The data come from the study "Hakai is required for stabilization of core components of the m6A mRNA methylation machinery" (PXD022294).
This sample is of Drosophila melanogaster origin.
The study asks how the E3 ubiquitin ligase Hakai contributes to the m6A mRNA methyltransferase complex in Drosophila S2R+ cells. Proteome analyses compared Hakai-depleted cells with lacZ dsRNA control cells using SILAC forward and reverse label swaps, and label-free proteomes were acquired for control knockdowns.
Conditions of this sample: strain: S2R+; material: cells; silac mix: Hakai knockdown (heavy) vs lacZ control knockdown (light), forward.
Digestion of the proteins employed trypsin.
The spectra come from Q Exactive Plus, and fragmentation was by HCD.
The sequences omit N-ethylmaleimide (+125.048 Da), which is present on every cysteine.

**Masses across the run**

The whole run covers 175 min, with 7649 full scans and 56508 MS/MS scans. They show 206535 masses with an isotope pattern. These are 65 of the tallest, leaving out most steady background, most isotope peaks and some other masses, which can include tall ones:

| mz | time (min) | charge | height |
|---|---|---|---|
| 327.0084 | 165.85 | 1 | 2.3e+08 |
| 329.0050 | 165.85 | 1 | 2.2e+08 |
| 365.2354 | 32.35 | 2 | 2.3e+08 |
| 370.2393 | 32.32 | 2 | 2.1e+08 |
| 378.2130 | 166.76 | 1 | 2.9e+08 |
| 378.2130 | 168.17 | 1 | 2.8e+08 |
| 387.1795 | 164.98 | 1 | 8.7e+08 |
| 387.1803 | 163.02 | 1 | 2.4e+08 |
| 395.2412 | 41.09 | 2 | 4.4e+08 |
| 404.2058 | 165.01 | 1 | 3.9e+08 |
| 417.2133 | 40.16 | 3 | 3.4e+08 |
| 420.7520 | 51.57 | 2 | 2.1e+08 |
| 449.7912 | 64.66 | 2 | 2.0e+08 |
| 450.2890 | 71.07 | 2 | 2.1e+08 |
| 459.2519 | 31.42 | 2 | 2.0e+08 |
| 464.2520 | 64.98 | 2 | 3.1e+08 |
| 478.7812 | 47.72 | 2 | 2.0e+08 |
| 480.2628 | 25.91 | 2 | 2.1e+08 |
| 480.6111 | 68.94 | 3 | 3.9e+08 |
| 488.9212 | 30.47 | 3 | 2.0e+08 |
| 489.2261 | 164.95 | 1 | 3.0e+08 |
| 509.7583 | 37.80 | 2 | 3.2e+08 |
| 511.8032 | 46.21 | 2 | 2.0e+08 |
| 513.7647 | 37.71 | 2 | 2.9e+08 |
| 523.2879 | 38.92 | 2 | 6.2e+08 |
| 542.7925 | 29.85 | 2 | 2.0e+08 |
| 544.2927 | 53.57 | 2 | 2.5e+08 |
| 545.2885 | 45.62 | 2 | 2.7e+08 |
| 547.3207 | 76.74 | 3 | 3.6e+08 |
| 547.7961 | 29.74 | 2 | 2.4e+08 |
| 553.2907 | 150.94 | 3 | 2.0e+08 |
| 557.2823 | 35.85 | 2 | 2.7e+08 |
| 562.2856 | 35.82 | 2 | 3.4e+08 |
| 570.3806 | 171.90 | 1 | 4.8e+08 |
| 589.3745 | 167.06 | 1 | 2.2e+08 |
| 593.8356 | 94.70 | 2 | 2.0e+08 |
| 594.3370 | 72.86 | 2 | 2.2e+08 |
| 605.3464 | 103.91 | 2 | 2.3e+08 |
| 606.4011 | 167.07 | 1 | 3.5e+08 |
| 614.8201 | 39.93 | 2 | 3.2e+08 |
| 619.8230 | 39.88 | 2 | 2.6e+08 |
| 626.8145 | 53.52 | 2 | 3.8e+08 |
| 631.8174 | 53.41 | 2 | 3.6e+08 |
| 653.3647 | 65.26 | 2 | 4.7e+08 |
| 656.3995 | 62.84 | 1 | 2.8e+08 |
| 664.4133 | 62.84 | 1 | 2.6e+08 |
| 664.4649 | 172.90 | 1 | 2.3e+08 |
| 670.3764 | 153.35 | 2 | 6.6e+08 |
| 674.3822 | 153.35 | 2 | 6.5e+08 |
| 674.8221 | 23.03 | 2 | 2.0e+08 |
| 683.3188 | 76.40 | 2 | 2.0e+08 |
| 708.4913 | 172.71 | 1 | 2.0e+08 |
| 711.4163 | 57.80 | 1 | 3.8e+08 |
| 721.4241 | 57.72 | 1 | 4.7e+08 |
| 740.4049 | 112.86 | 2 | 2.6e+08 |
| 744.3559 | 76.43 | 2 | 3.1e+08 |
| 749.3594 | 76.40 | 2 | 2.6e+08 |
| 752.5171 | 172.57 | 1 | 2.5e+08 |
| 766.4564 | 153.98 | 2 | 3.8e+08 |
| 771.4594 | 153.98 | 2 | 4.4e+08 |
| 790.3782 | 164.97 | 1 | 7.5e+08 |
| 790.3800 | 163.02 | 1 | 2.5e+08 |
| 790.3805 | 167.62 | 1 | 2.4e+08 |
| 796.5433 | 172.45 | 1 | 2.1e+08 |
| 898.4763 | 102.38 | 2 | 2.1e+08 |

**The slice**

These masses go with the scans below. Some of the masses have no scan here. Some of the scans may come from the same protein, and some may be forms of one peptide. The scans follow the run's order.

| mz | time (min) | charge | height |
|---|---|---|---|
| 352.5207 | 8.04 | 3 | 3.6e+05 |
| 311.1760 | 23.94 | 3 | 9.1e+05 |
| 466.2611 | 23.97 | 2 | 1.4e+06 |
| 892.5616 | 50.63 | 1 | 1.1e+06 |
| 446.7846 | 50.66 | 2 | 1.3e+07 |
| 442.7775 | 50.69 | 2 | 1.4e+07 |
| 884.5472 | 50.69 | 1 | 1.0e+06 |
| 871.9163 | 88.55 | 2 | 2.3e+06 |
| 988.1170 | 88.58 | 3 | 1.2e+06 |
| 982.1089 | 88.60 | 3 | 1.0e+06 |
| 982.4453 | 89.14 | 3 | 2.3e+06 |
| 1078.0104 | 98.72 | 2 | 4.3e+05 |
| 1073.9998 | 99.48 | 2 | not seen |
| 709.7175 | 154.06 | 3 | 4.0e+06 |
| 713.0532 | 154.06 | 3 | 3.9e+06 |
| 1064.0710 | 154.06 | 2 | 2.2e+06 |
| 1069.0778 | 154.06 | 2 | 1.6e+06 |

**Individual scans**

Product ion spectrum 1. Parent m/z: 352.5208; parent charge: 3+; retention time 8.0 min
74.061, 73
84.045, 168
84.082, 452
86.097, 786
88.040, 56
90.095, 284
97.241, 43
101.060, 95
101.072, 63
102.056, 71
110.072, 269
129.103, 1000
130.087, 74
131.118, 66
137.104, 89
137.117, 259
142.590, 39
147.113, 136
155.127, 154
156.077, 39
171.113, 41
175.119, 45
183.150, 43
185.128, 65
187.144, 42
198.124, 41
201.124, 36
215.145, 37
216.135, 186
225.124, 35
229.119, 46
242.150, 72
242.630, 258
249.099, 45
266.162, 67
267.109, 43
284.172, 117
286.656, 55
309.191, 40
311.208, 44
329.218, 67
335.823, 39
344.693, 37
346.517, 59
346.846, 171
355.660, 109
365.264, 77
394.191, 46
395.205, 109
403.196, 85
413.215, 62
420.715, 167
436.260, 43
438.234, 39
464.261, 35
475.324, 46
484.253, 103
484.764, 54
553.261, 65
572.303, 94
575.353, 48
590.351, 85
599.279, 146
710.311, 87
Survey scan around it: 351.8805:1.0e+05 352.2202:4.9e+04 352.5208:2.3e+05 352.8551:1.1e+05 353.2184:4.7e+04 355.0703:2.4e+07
Peptide call: SKIQDAEHK (prob. 0.99)
From: RE73736p (spoon, Q7KVW1)
Identified fragments: 74.061 [y1++], 84.045 [immonium E-H2O], 84.082 [immonium K-NH3], 86.097 [immonium L/I], 88.040 [immonium D], 101.072 [immonium Q], 102.056 [immonium E], 110.072 [immonium H], 129.103 [y1-H2O], 130.087 [y1-NH3], 142.590 [y2++], 147.113 [y1], 198.124 [b2-H2O], 216.135 [b2], 242.150 [internal IQ], 242.630 [y4++], 249.099 [internal EH-H2O], 266.162 [y2-H2O], 267.109 [internal EH], 284.172 [y2], 286.656 [b5++], 311.208 [b3-H2O], 329.218 [b3], 346.517 [precursor-H2O+++], 346.846 [precursor-NH3+++], 355.660 [y6-NH3++], 395.205 [y3-H2O], 413.215 [y3], 420.715 [y7++], 484.253 [y4], 484.764 [y8++], 572.303 [b5], 599.279 [y5], 710.311 [y6-NH3]

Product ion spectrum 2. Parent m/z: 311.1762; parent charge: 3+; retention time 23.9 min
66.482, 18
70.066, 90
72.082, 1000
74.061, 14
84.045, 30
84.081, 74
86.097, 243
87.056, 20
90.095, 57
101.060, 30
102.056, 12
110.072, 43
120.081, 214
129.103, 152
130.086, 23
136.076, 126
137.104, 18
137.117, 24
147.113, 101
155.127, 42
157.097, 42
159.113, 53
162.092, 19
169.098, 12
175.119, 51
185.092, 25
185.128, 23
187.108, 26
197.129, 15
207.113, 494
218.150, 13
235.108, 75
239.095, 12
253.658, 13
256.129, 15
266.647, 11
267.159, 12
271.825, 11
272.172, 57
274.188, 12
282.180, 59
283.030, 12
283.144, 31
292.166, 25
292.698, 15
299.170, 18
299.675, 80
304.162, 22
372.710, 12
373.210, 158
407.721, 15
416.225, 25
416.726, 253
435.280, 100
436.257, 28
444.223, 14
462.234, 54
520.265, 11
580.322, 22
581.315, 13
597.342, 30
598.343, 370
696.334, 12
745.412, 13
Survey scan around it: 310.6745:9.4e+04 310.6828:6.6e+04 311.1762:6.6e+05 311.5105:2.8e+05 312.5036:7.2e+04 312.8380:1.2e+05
Peptide call: VSFYNR[Label:13C(6)15N(4)]K[Label:13C(6)15N(2)] (prob. 0.99)
From: RE73736p (spoon, Q7KVW1)
Identified fragments: 72.082 [immonium V], 87.056 [immonium N], 120.081 [immonium F], 136.076 [immonium Y], 137.117 [y1-H2O], 155.127 [y1], 159.113 [a2], 169.098 [b2-H2O], 187.108 [b2], 207.113 [internal SF-CO], 235.108 [internal SF], 299.675 [y4++], 373.210 [y5++], 407.721 [y6-H2O++], 416.726 [y6++], 435.280 [y3], 444.223 [internal YNR[Label:13C(6)15N(4)]], 581.315 [y4-NH3], 598.343 [y4], 745.412 [y5]

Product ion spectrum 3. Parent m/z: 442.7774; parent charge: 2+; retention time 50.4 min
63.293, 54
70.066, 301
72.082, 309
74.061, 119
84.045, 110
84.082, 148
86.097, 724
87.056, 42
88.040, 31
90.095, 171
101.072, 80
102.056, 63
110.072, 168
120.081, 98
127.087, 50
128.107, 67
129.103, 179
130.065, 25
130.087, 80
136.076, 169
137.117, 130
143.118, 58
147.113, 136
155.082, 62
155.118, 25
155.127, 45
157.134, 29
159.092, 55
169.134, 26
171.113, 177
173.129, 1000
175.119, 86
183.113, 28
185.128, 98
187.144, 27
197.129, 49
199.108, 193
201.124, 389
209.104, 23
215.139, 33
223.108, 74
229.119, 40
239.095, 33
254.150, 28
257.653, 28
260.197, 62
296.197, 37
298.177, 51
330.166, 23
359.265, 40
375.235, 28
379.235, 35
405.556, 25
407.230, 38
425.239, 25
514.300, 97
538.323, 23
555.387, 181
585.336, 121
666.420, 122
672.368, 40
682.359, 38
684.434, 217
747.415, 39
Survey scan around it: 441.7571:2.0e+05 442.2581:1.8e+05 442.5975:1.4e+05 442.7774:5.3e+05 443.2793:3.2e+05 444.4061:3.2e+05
Peptide call: TVEPVVIK (prob. 0.98)
From: RE73736p (spoon, Q7KVW1)
Identified fragments: 70.066 [immonium P], 72.082 [immonium V], 74.061 [a1], 84.045 [immonium E-H2O], 84.082 [immonium K-NH3], 86.097 [immonium L/I], 102.056 [immonium E], 129.103 [y1-H2O], 130.087 [y1-NH3], 147.113 [y1], 169.134 [internal PV-CO], 173.129 [a2], 183.113 [b2-H2O], 197.129 [internal PV], 201.124 [b2], 229.119 [internal VE], 260.197 [y2], 296.197 [internal PVV], 330.166 [b3], 359.265 [y3], 425.239 [internal VEPV], 555.387 [y5], 666.420 [y6-H2O], 684.434 [y6]

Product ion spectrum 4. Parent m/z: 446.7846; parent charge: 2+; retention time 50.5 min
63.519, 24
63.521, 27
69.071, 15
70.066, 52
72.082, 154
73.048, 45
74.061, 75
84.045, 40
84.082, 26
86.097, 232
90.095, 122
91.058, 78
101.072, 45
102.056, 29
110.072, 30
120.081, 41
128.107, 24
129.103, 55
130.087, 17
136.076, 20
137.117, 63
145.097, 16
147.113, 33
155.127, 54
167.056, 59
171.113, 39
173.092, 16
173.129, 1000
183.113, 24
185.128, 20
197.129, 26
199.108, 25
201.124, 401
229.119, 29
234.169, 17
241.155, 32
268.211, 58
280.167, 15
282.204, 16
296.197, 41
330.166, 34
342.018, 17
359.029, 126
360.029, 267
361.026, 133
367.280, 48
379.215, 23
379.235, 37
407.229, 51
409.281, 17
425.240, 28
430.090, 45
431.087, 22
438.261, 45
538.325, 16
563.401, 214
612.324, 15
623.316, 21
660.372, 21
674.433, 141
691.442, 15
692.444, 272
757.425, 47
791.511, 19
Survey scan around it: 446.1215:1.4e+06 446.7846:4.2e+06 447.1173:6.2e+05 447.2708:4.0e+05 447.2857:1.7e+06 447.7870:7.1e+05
Against scan 3, the neutral mass is about 8.01 Da heavier. Recurring here: scan 3's b2 and b3. Moved by the same mass: scan 3's y1 to 155.127, y2 to 268.211, y3 to 367.280, y5 to 563.401, y6 to 692.444.
Peptide call: TVEPVVIK[Label:13C(6)15N(2)] (prob. 0.99)
From: RE73736p (spoon, Q7KVW1)
Identified fragments: 70.066 [immonium P], 72.082 [immonium V], 74.061 [a1], 84.045 [immonium E-H2O], 86.097 [immonium L/I], 102.056 [immonium E], 137.117 [y1-H2O], 155.127 [y1], 173.129 [a2], 183.113 [b2-H2O], 197.129 [internal PV], 201.124 [b2], 229.119 [internal VE], 268.211 [y2], 282.204 [y5++], 296.197 [internal PVV], 330.166 [b3], 367.280 [y3], 409.281 [internal PVVI], 425.240 [internal VEPV], 563.401 [y5], 674.433 [y6-H2O], 692.444 [y6], 791.511 [y7]

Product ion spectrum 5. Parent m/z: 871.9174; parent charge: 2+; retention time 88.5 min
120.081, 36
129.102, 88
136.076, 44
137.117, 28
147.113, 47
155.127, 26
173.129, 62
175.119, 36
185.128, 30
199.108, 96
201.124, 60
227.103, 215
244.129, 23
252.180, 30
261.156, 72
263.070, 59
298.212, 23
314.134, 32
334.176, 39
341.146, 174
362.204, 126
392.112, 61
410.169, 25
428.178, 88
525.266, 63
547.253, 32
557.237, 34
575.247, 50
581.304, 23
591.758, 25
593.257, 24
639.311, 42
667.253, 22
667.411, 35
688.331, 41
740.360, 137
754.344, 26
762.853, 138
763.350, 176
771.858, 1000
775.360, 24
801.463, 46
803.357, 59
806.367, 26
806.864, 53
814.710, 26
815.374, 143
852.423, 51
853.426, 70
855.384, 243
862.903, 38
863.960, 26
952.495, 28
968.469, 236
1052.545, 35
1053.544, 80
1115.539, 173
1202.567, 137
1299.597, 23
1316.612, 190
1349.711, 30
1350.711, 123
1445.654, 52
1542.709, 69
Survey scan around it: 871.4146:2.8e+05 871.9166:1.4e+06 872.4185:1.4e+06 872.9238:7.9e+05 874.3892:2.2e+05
Peptide call: ISPENSFLDTNYTNK (prob. 0.99)
From: RE73736p (spoon, Q7KVW1)
Identified fragments: 120.081 [immonium F], 129.102 [y1-H2O], 136.076 [immonium Y], 147.113 [y1], 173.129 [a2], 199.108 [internal PE-CO], 201.124 [b2], 227.103 [internal PE], 244.129 [y2-NH3], 261.156 [y2], 314.134 [internal SPE], 341.146 [internal PEN], 362.204 [y3], 428.178 [internal SPEN], 525.266 [y4], 575.247 [internal PENSF], 639.311 [y5], 688.331 [internal PENSFL], 740.360 [y6], 762.853 [y13-H2O++], 763.350 [y13-NH3++], 771.858 [y13++], 775.360 [b7], 806.367 [y14-H2O++], 806.864 [y14-NH3++], 815.374 [y14++], 855.384 [y7], 862.903 [precursor-H2O++], 968.469 [y8], 1115.539 [y9], 1202.567 [y10], 1299.597 [y11-NH3], 1316.612 [y11], 1445.654 [y12], 1542.709 [y13]

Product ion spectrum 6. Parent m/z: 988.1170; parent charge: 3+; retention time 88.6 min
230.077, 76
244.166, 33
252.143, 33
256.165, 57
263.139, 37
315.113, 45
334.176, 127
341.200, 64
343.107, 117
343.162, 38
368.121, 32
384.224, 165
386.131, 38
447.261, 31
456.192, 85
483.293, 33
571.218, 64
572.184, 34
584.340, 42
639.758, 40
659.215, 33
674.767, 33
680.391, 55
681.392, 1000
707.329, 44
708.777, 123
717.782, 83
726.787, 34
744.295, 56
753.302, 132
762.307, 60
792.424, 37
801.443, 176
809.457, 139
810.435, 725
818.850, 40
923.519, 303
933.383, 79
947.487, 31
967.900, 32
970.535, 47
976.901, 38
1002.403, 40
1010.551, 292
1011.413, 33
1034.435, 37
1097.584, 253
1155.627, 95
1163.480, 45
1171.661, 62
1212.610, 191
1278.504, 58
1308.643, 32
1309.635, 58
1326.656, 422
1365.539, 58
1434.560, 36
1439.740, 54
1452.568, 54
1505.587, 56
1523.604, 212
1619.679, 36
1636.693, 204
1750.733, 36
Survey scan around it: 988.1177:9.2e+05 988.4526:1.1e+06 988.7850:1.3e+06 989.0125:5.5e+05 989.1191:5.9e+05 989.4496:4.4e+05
Peptide call: NCLDK[Label:13C(6)15N(2)]PDDEDSSAINDSSIEPTVQAR[Label:13C(6)15N(4)] (prob. 0.99)
From: RE73736p (spoon, Q7KVW1)
Identified fragments: 230.077 [internal ND], 252.143 [internal DK[Label:13C(6)15N(2)]], 256.165 [y2], 315.113 [a2], 341.200 [y6++], 343.107 [b2], 343.162 [internal IND], 384.224 [y3], 456.192 [b3], 483.293 [y4], 571.218 [b4], 572.184 [internal PDDED], 584.340 [y5], 639.758 [b10++], 659.215 [internal PDDEDS], 681.392 [y6], 707.329 [b5], 717.782 [b12-H2O++], 726.787 [b12++], 753.302 [b13-H2O++], 762.307 [b13++], 792.424 [y7-H2O], 810.435 [y7], 818.850 [b14++], 923.519 [y8], 933.383 [b16++], 967.900 [b17-H2O++], 976.901 [b17++], 1010.551 [y9], 1011.413 [b18-H2O++], 1034.435 [b8], 1097.584 [y10], 1163.480 [b9], 1212.610 [y11], 1278.504 [b10], 1308.643 [y12-H2O], 1309.635 [y12-NH3], 1326.656 [y12], 1365.539 [b11], 1434.560 [b12-H2O], 1439.740 [y13], 1452.568 [b12], 1505.587 [b13-H2O], 1523.604 [b13], 1636.693 [b14], 1750.733 [b15]

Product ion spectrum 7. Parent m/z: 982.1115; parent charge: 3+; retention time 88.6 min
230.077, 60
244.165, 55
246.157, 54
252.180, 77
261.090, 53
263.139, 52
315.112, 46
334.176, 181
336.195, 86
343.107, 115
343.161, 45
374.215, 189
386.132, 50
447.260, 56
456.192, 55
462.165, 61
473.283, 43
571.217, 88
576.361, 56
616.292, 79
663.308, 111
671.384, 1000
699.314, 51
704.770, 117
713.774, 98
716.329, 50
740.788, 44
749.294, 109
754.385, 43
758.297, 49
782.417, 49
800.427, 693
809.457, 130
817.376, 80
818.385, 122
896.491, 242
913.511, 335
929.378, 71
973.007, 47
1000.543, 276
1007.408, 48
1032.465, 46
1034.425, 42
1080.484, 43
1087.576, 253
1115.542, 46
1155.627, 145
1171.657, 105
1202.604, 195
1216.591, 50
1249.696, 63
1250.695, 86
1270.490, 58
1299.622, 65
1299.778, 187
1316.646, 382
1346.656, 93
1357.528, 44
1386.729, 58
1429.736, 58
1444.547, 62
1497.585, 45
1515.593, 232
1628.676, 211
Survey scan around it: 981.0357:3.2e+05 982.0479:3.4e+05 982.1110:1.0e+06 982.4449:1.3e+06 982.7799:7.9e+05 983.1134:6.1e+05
Against scan 6, the neutral mass is about 18.02 Da lighter. Recurring here: that scan's b2, b3 and b4.
Peptide call: NCLDKPDDEDSSAINDSSIEPTVQAR (prob. 0.99)
From: RE73736p (spoon, Q7KVW1)
Identified fragments: 230.077 [internal ND], 246.157 [y2], 315.112 [a2], 336.195 [y6++], 343.107 [b2], 343.161 [internal IND], 374.215 [y3], 456.192 [b3], 473.283 [y4], 571.217 [b4], 671.384 [y6], 699.314 [b5], 713.774 [b12-H2O++], 749.294 [b13-H2O++], 758.297 [b13++], 782.417 [y7-H2O], 800.427 [y7], 896.491 [y8-NH3], 913.511 [y8], 929.378 [b16++], 1000.543 [y9], 1007.408 [b18-H2O++], 1087.576 [y10], 1202.604 [y11], 1270.490 [b10], 1299.622 [y12-NH3], 1316.646 [y12], 1357.528 [b11], 1429.736 [y13], 1444.547 [b12], 1497.585 [b13-H2O], 1515.593 [b13], 1628.676 [b14]

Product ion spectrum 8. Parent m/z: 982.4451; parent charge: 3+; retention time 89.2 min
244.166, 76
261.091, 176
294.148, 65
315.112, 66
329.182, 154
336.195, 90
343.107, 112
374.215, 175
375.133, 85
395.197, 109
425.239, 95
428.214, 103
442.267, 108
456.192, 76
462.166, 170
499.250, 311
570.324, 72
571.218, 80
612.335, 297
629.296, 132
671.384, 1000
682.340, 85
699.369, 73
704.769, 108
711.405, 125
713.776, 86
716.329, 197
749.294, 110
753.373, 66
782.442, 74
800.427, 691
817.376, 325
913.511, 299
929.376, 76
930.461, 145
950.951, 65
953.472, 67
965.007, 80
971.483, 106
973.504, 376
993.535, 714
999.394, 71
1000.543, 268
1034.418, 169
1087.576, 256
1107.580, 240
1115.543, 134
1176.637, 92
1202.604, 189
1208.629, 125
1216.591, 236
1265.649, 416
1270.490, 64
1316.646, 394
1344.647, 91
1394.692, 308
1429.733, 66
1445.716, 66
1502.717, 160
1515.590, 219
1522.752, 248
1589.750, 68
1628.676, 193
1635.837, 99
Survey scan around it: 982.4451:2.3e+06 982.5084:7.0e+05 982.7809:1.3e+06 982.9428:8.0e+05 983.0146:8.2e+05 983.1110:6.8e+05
Peptide call: NCLDKPDDEDSSAINDSSIEPTVQAR as its M+1 isotope (prob. 0.99)
From: RE73736p (spoon, Q7KVW1)
Identified fragments: 315.112 [a2], 329.182 [internal TVQ], 336.195 [y6++], 343.107 [b2], 374.215 [y3], 456.192 [b3], 571.218 [b4], 671.384 [y6], 713.776 [b12-H2O++], 749.294 [b13-H2O++], 800.427 [y7], 913.511 [y8], 929.376 [b16++], 950.951 [y18-H2O++], 1000.543 [y9], 1087.576 [y10], 1202.604 [y11], 1270.490 [b10], 1316.646 [y12], 1429.733 [y13], 1515.590 [b13], 1628.676 [b14]

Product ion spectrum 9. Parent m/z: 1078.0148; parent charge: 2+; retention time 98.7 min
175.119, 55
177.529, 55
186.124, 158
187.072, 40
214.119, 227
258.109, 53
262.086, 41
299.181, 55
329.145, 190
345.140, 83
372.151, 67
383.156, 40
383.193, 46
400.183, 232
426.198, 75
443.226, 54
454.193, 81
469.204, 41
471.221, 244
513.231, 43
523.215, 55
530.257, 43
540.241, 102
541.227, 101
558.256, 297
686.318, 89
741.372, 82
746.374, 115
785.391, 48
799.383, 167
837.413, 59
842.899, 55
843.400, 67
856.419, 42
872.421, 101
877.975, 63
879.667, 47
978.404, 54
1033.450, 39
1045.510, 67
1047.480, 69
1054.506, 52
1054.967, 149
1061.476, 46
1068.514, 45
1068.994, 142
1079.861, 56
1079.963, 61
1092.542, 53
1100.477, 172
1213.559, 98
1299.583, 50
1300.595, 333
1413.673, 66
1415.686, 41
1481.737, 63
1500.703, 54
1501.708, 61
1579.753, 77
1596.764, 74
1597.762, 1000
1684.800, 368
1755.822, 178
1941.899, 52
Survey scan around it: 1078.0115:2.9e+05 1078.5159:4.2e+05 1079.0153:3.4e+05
Peptide call: NVDAASPSLSICSVQSGDSGK[Label:13C(6)15N(2)] (prob. 0.99)
From: RE73736p (spoon, Q7KVW1)
Identified fragments: 186.124 [a2], 187.072 [internal DA], 214.119 [b2], 258.109 [internal DAA], 299.181 [y3], 329.145 [b3], 345.140 [internal DAAS], 383.156 [b4-NH3], 400.183 [b4], 443.226 [a5], 454.193 [b5-NH3], 471.221 [b5], 530.257 [a6], 540.241 [b6-H2O], 541.227 [b6-NH3], 558.256 [b6], 686.318 [y7], 785.391 [y8], 799.383 [y15++], 837.413 [b9-H2O], 842.899 [y16++], 843.400 [y16++ 13C], 872.421 [y9], 1068.994 [precursor-H2O++], 1100.477 [y10], 1213.559 [y11], 1300.595 [y12], 1413.673 [y13], 1500.703 [y14], 1501.708 [y14 13C], 1579.753 [b15-H2O], 1597.762 [b15], 1684.800 [b16], 1755.822 [y17], 1941.899 [y19]

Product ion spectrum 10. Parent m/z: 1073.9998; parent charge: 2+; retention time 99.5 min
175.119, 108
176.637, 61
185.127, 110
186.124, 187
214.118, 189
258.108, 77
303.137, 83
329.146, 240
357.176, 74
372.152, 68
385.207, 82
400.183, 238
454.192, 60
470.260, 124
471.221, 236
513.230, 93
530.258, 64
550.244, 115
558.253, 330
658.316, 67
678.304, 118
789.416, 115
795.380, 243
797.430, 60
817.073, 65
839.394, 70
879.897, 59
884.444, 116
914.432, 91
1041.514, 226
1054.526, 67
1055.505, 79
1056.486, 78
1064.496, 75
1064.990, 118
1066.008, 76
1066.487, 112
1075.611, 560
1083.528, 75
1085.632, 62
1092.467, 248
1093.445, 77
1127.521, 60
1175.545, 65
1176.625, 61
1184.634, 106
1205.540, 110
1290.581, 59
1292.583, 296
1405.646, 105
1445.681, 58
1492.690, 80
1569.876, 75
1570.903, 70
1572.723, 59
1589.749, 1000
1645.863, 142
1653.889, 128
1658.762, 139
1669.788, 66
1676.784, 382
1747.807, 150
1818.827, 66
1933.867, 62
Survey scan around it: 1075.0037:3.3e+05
Compared with scan 9, this peptide measures about 8.03 Da lighter. Shared peaks include scan 9's b2, b3, b4, b5 and b6. Shifted by that mass: that scan's y7 to 678.304, y10 to 1092.467, y11 to 1205.540, y12 to 1292.583, y13 to 1405.646.
Peptide call: NVDAASPSLSICSVQSGDSGK (prob. 0.99)
From: RE73736p (spoon, Q7KVW1)
Identified fragments: 186.124 [a2], 214.118 [b2], 258.108 [internal DAA], 329.146 [b3], 357.176 [internal VDAA], 385.207 [internal SPSL], 400.183 [b4], 454.192 [b5-NH3], 471.221 [b5], 530.258 [a6], 550.244 [y6], 558.253 [b6], 678.304 [y7], 795.380 [y15++], 1064.990 [precursor-H2O++], 1092.467 [y10], 1205.540 [y11], 1292.583 [y12], 1405.646 [y13], 1492.690 [y14], 1572.723 [y15-NH3], 1589.749 [y15], 1658.762 [y16-H2O], 1676.784 [y16], 1747.807 [y17], 1818.827 [y18], 1933.867 [y19]

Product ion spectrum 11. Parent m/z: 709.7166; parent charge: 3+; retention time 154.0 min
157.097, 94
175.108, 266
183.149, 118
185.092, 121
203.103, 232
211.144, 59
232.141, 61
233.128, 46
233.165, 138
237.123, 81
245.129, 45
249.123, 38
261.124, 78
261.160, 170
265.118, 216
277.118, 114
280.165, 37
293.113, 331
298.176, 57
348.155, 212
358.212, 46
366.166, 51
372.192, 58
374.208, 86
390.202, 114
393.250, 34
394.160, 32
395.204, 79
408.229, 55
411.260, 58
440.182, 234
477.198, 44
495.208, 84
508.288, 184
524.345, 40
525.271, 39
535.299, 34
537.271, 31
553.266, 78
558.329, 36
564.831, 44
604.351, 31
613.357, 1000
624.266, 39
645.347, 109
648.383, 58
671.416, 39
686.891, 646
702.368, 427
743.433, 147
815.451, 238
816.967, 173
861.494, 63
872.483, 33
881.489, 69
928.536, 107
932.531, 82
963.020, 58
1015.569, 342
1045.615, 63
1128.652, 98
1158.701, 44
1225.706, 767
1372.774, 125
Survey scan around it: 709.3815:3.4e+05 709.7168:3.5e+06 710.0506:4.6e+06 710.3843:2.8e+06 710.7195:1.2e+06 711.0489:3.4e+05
Peptide call: TTYEFLFPISLIGHLYGR (prob. 0.99)
From: RE73736p (spoon, Q7KVW1)
Identified fragments: 175.108 [a2], 183.149 [internal PI-CO], 185.092 [b2-H2O], 203.103 [b2], 211.144 [internal PI], 232.141 [y2], 233.165 [internal FL-CO], 237.123 [internal TY-CO], 245.129 [internal FP], 249.123 [internal EF-CO], 261.160 [internal FL], 265.118 [internal TY], 277.118 [internal EF], 280.165 [internal PIS-H2O], 293.113 [internal YE], 298.176 [internal PIS], 348.155 [b3-H2O], 358.212 [internal LFP], 366.166 [b3], 372.192 [internal EFL-H2O], 390.202 [internal EFL], 394.160 [internal TYE], 395.204 [y3], 408.229 [y7++], 411.260 [internal PISL], 440.182 [internal YEF], 477.198 [b4-H2O], 495.208 [b4], 508.288 [y4], 524.345 [internal PISLI], 537.271 [internal EFLF], 553.266 [internal YEFL], 564.831 [y10++], 604.351 [y11-H2O++], 613.357 [y11++], 624.266 [b5-H2O], 645.347 [y5], 686.891 [y12++], 702.368 [y6], 743.433 [y13++], 815.451 [y7], 816.967 [y14++], 872.483 [y15-H2O++], 881.489 [y15++], 928.536 [y8], 963.020 [y16++], 1015.569 [y9], 1128.652 [y10], 1225.706 [y11], 1372.774 [y12]

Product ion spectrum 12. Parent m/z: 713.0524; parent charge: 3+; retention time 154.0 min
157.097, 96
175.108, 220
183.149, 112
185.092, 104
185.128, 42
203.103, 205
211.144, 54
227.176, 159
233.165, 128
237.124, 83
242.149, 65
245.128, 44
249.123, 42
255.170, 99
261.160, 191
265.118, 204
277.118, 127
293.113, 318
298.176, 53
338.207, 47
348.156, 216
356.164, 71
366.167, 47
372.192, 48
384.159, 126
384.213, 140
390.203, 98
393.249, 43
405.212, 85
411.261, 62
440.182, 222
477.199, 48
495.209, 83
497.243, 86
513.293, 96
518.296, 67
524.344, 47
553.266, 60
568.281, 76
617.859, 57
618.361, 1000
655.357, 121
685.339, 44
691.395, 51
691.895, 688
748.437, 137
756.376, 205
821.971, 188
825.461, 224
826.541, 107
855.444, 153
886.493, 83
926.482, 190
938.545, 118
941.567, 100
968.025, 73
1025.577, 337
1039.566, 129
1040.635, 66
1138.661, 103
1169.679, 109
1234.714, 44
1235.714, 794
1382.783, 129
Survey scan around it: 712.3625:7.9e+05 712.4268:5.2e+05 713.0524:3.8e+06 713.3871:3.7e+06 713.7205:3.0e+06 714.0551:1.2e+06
Against scan 11, the neutral mass is about 10.01 Da heavier. Recurring here: that scan's b2, b3 and b4. Moved by the same mass: scan 11's y2 to 242.149, y3 to 405.212, y4 to 518.296, y5 to 655.357, y7 to 825.461.
Peptide call: TTYEFLFPISLIGHLYGR[Label:13C(6)15N(4)] (prob. 0.99)
From: RE73736p (spoon, Q7KVW1)
Identified fragments: 175.108 [a2], 183.149 [internal PI-CO], 185.092 [b2-H2O], 185.128 [y1], 203.103 [b2], 211.144 [internal PI], 227.176 [internal LI], 233.165 [internal FL-CO], 237.124 [internal TY-CO], 242.149 [y2], 245.128 [internal FP], 249.123 [internal EF-CO], 261.160 [internal FL], 265.118 [internal TY], 277.118 [internal EF], 293.113 [internal YE], 298.176 [internal PIS], 348.156 [b3-H2O], 366.167 [b3], 372.192 [internal EFL-H2O], 390.203 [internal EFL], 405.212 [y3], 411.261 [internal PISL], 440.182 [internal YEF], 477.199 [b4-H2O], 495.209 [b4], 513.293 [y9++], 518.296 [y4], 524.344 [internal PISLI], 553.266 [internal YEFL], 618.361 [y11++], 655.357 [y5], 691.895 [y12++], 748.437 [y13++], 821.971 [y14++], 825.461 [y7], 886.493 [y15++], 938.545 [y8], 968.025 [y16++], 1025.577 [y9], 1138.661 [y10], 1235.714 [y11], 1382.783 [y12]

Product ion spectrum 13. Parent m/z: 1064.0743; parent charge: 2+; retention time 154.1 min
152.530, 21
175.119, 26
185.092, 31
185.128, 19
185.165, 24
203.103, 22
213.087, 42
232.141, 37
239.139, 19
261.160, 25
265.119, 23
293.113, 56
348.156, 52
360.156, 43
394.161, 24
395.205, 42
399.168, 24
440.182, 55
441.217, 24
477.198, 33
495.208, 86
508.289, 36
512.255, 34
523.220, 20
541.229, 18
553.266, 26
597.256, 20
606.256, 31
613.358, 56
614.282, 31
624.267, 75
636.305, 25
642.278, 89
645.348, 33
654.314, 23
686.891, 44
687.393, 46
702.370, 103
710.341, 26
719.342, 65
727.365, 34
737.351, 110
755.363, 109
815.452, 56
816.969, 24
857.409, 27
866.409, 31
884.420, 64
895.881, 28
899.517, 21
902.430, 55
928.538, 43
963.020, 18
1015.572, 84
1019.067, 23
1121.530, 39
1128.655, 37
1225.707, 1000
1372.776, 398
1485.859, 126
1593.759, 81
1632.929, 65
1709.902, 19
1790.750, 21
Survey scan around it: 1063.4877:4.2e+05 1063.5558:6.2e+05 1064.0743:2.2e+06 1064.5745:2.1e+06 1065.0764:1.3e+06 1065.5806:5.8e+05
Same neutral mass as scan 11, in a different charge state and at about the same time. The peaks in common include scan 11's y9, y10, y11, y11++, y12, y12++, y14++ and y16++.
Peptide call: TTYEFLFPISLIGHLYGR (prob. 0.99)
From: RE73736p (spoon, Q7KVW1)
Identified fragments: 175.119 [y1], 185.092 [b2-H2O], 203.103 [b2], 232.141 [y2], 261.160 [internal FL], 265.119 [internal TY], 293.113 [internal YE], 348.156 [b3-H2O], 394.161 [internal TYE], 395.205 [y3], 440.182 [internal YEF], 477.198 [b4-H2O], 495.208 [b4], 508.289 [y4], 541.229 [internal TYEF], 553.266 [internal YEFL], 613.358 [y11++], 614.282 [a5], 624.267 [b5-H2O], 642.278 [b5], 645.348 [y5], 686.891 [y12++], 687.393 [y12++ 13C], 702.370 [y6], 727.365 [a6], 737.351 [b6-H2O], 755.363 [b6], 815.452 [y7], 816.969 [y14++], 884.420 [b7-H2O], 902.430 [b7], 928.538 [y8], 963.020 [y16++], 1015.572 [y9], 1128.655 [y10], 1225.707 [y11], 1372.776 [y12], 1485.859 [y13], 1632.929 [y14]

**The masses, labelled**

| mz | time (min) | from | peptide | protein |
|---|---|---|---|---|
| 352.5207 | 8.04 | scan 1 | SKIQDAEHK | spoon |
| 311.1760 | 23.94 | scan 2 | VSFYNR[Label:13C(6)15N(4)]K[Label:13C(6)15N(2)] | spoon |
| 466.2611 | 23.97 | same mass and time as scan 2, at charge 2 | VSFYNR[Label:13C(6)15N(4)]K[Label:13C(6)15N(2)] | spoon |
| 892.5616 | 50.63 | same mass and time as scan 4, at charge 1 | TVEPVVIK[Label:13C(6)15N(2)] | spoon |
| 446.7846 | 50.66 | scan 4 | TVEPVVIK[Label:13C(6)15N(2)] | spoon |
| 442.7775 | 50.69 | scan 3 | TVEPVVIK | spoon |
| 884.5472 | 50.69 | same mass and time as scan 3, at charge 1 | TVEPVVIK | spoon |
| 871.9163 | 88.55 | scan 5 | ISPENSFLDTNYTNK | spoon |
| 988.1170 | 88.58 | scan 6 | NCLDK[Label:13C(6)15N(2)]PDDEDSSAINDSSIEPTVQAR[Label:13C(6)15N(4)] | spoon |
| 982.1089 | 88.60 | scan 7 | NCLDKPDDEDSSAINDSSIEPTVQAR | spoon |
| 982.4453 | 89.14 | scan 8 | NCLDKPDDEDSSAINDSSIEPTVQAR as its M+1 isotope | spoon |
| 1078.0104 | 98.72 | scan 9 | NVDAASPSLSICSVQSGDSGK[Label:13C(6)15N(2)] | spoon |
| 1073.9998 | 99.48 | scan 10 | NVDAASPSLSICSVQSGDSGK | spoon |
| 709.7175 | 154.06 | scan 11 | TTYEFLFPISLIGHLYGR | spoon |
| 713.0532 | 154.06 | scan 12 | TTYEFLFPISLIGHLYGR[Label:13C(6)15N(4)] | spoon |
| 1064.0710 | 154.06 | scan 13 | TTYEFLFPISLIGHLYGR | spoon |
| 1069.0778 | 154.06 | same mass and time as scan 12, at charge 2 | TTYEFLFPISLIGHLYGR[Label:13C(6)15N(4)] | spoon |

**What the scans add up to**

- Scans 1, 2, 3, 4, 5, 6, 7, 8, 9, 10, 11, 12 and 13: 7 peptides of RE73736p (spoon, Q7KVW1). These scans cover residues 52-77, 156-164, 190-196, 201-208, 215-229, 276-296 and 310-327 of its 607 residues.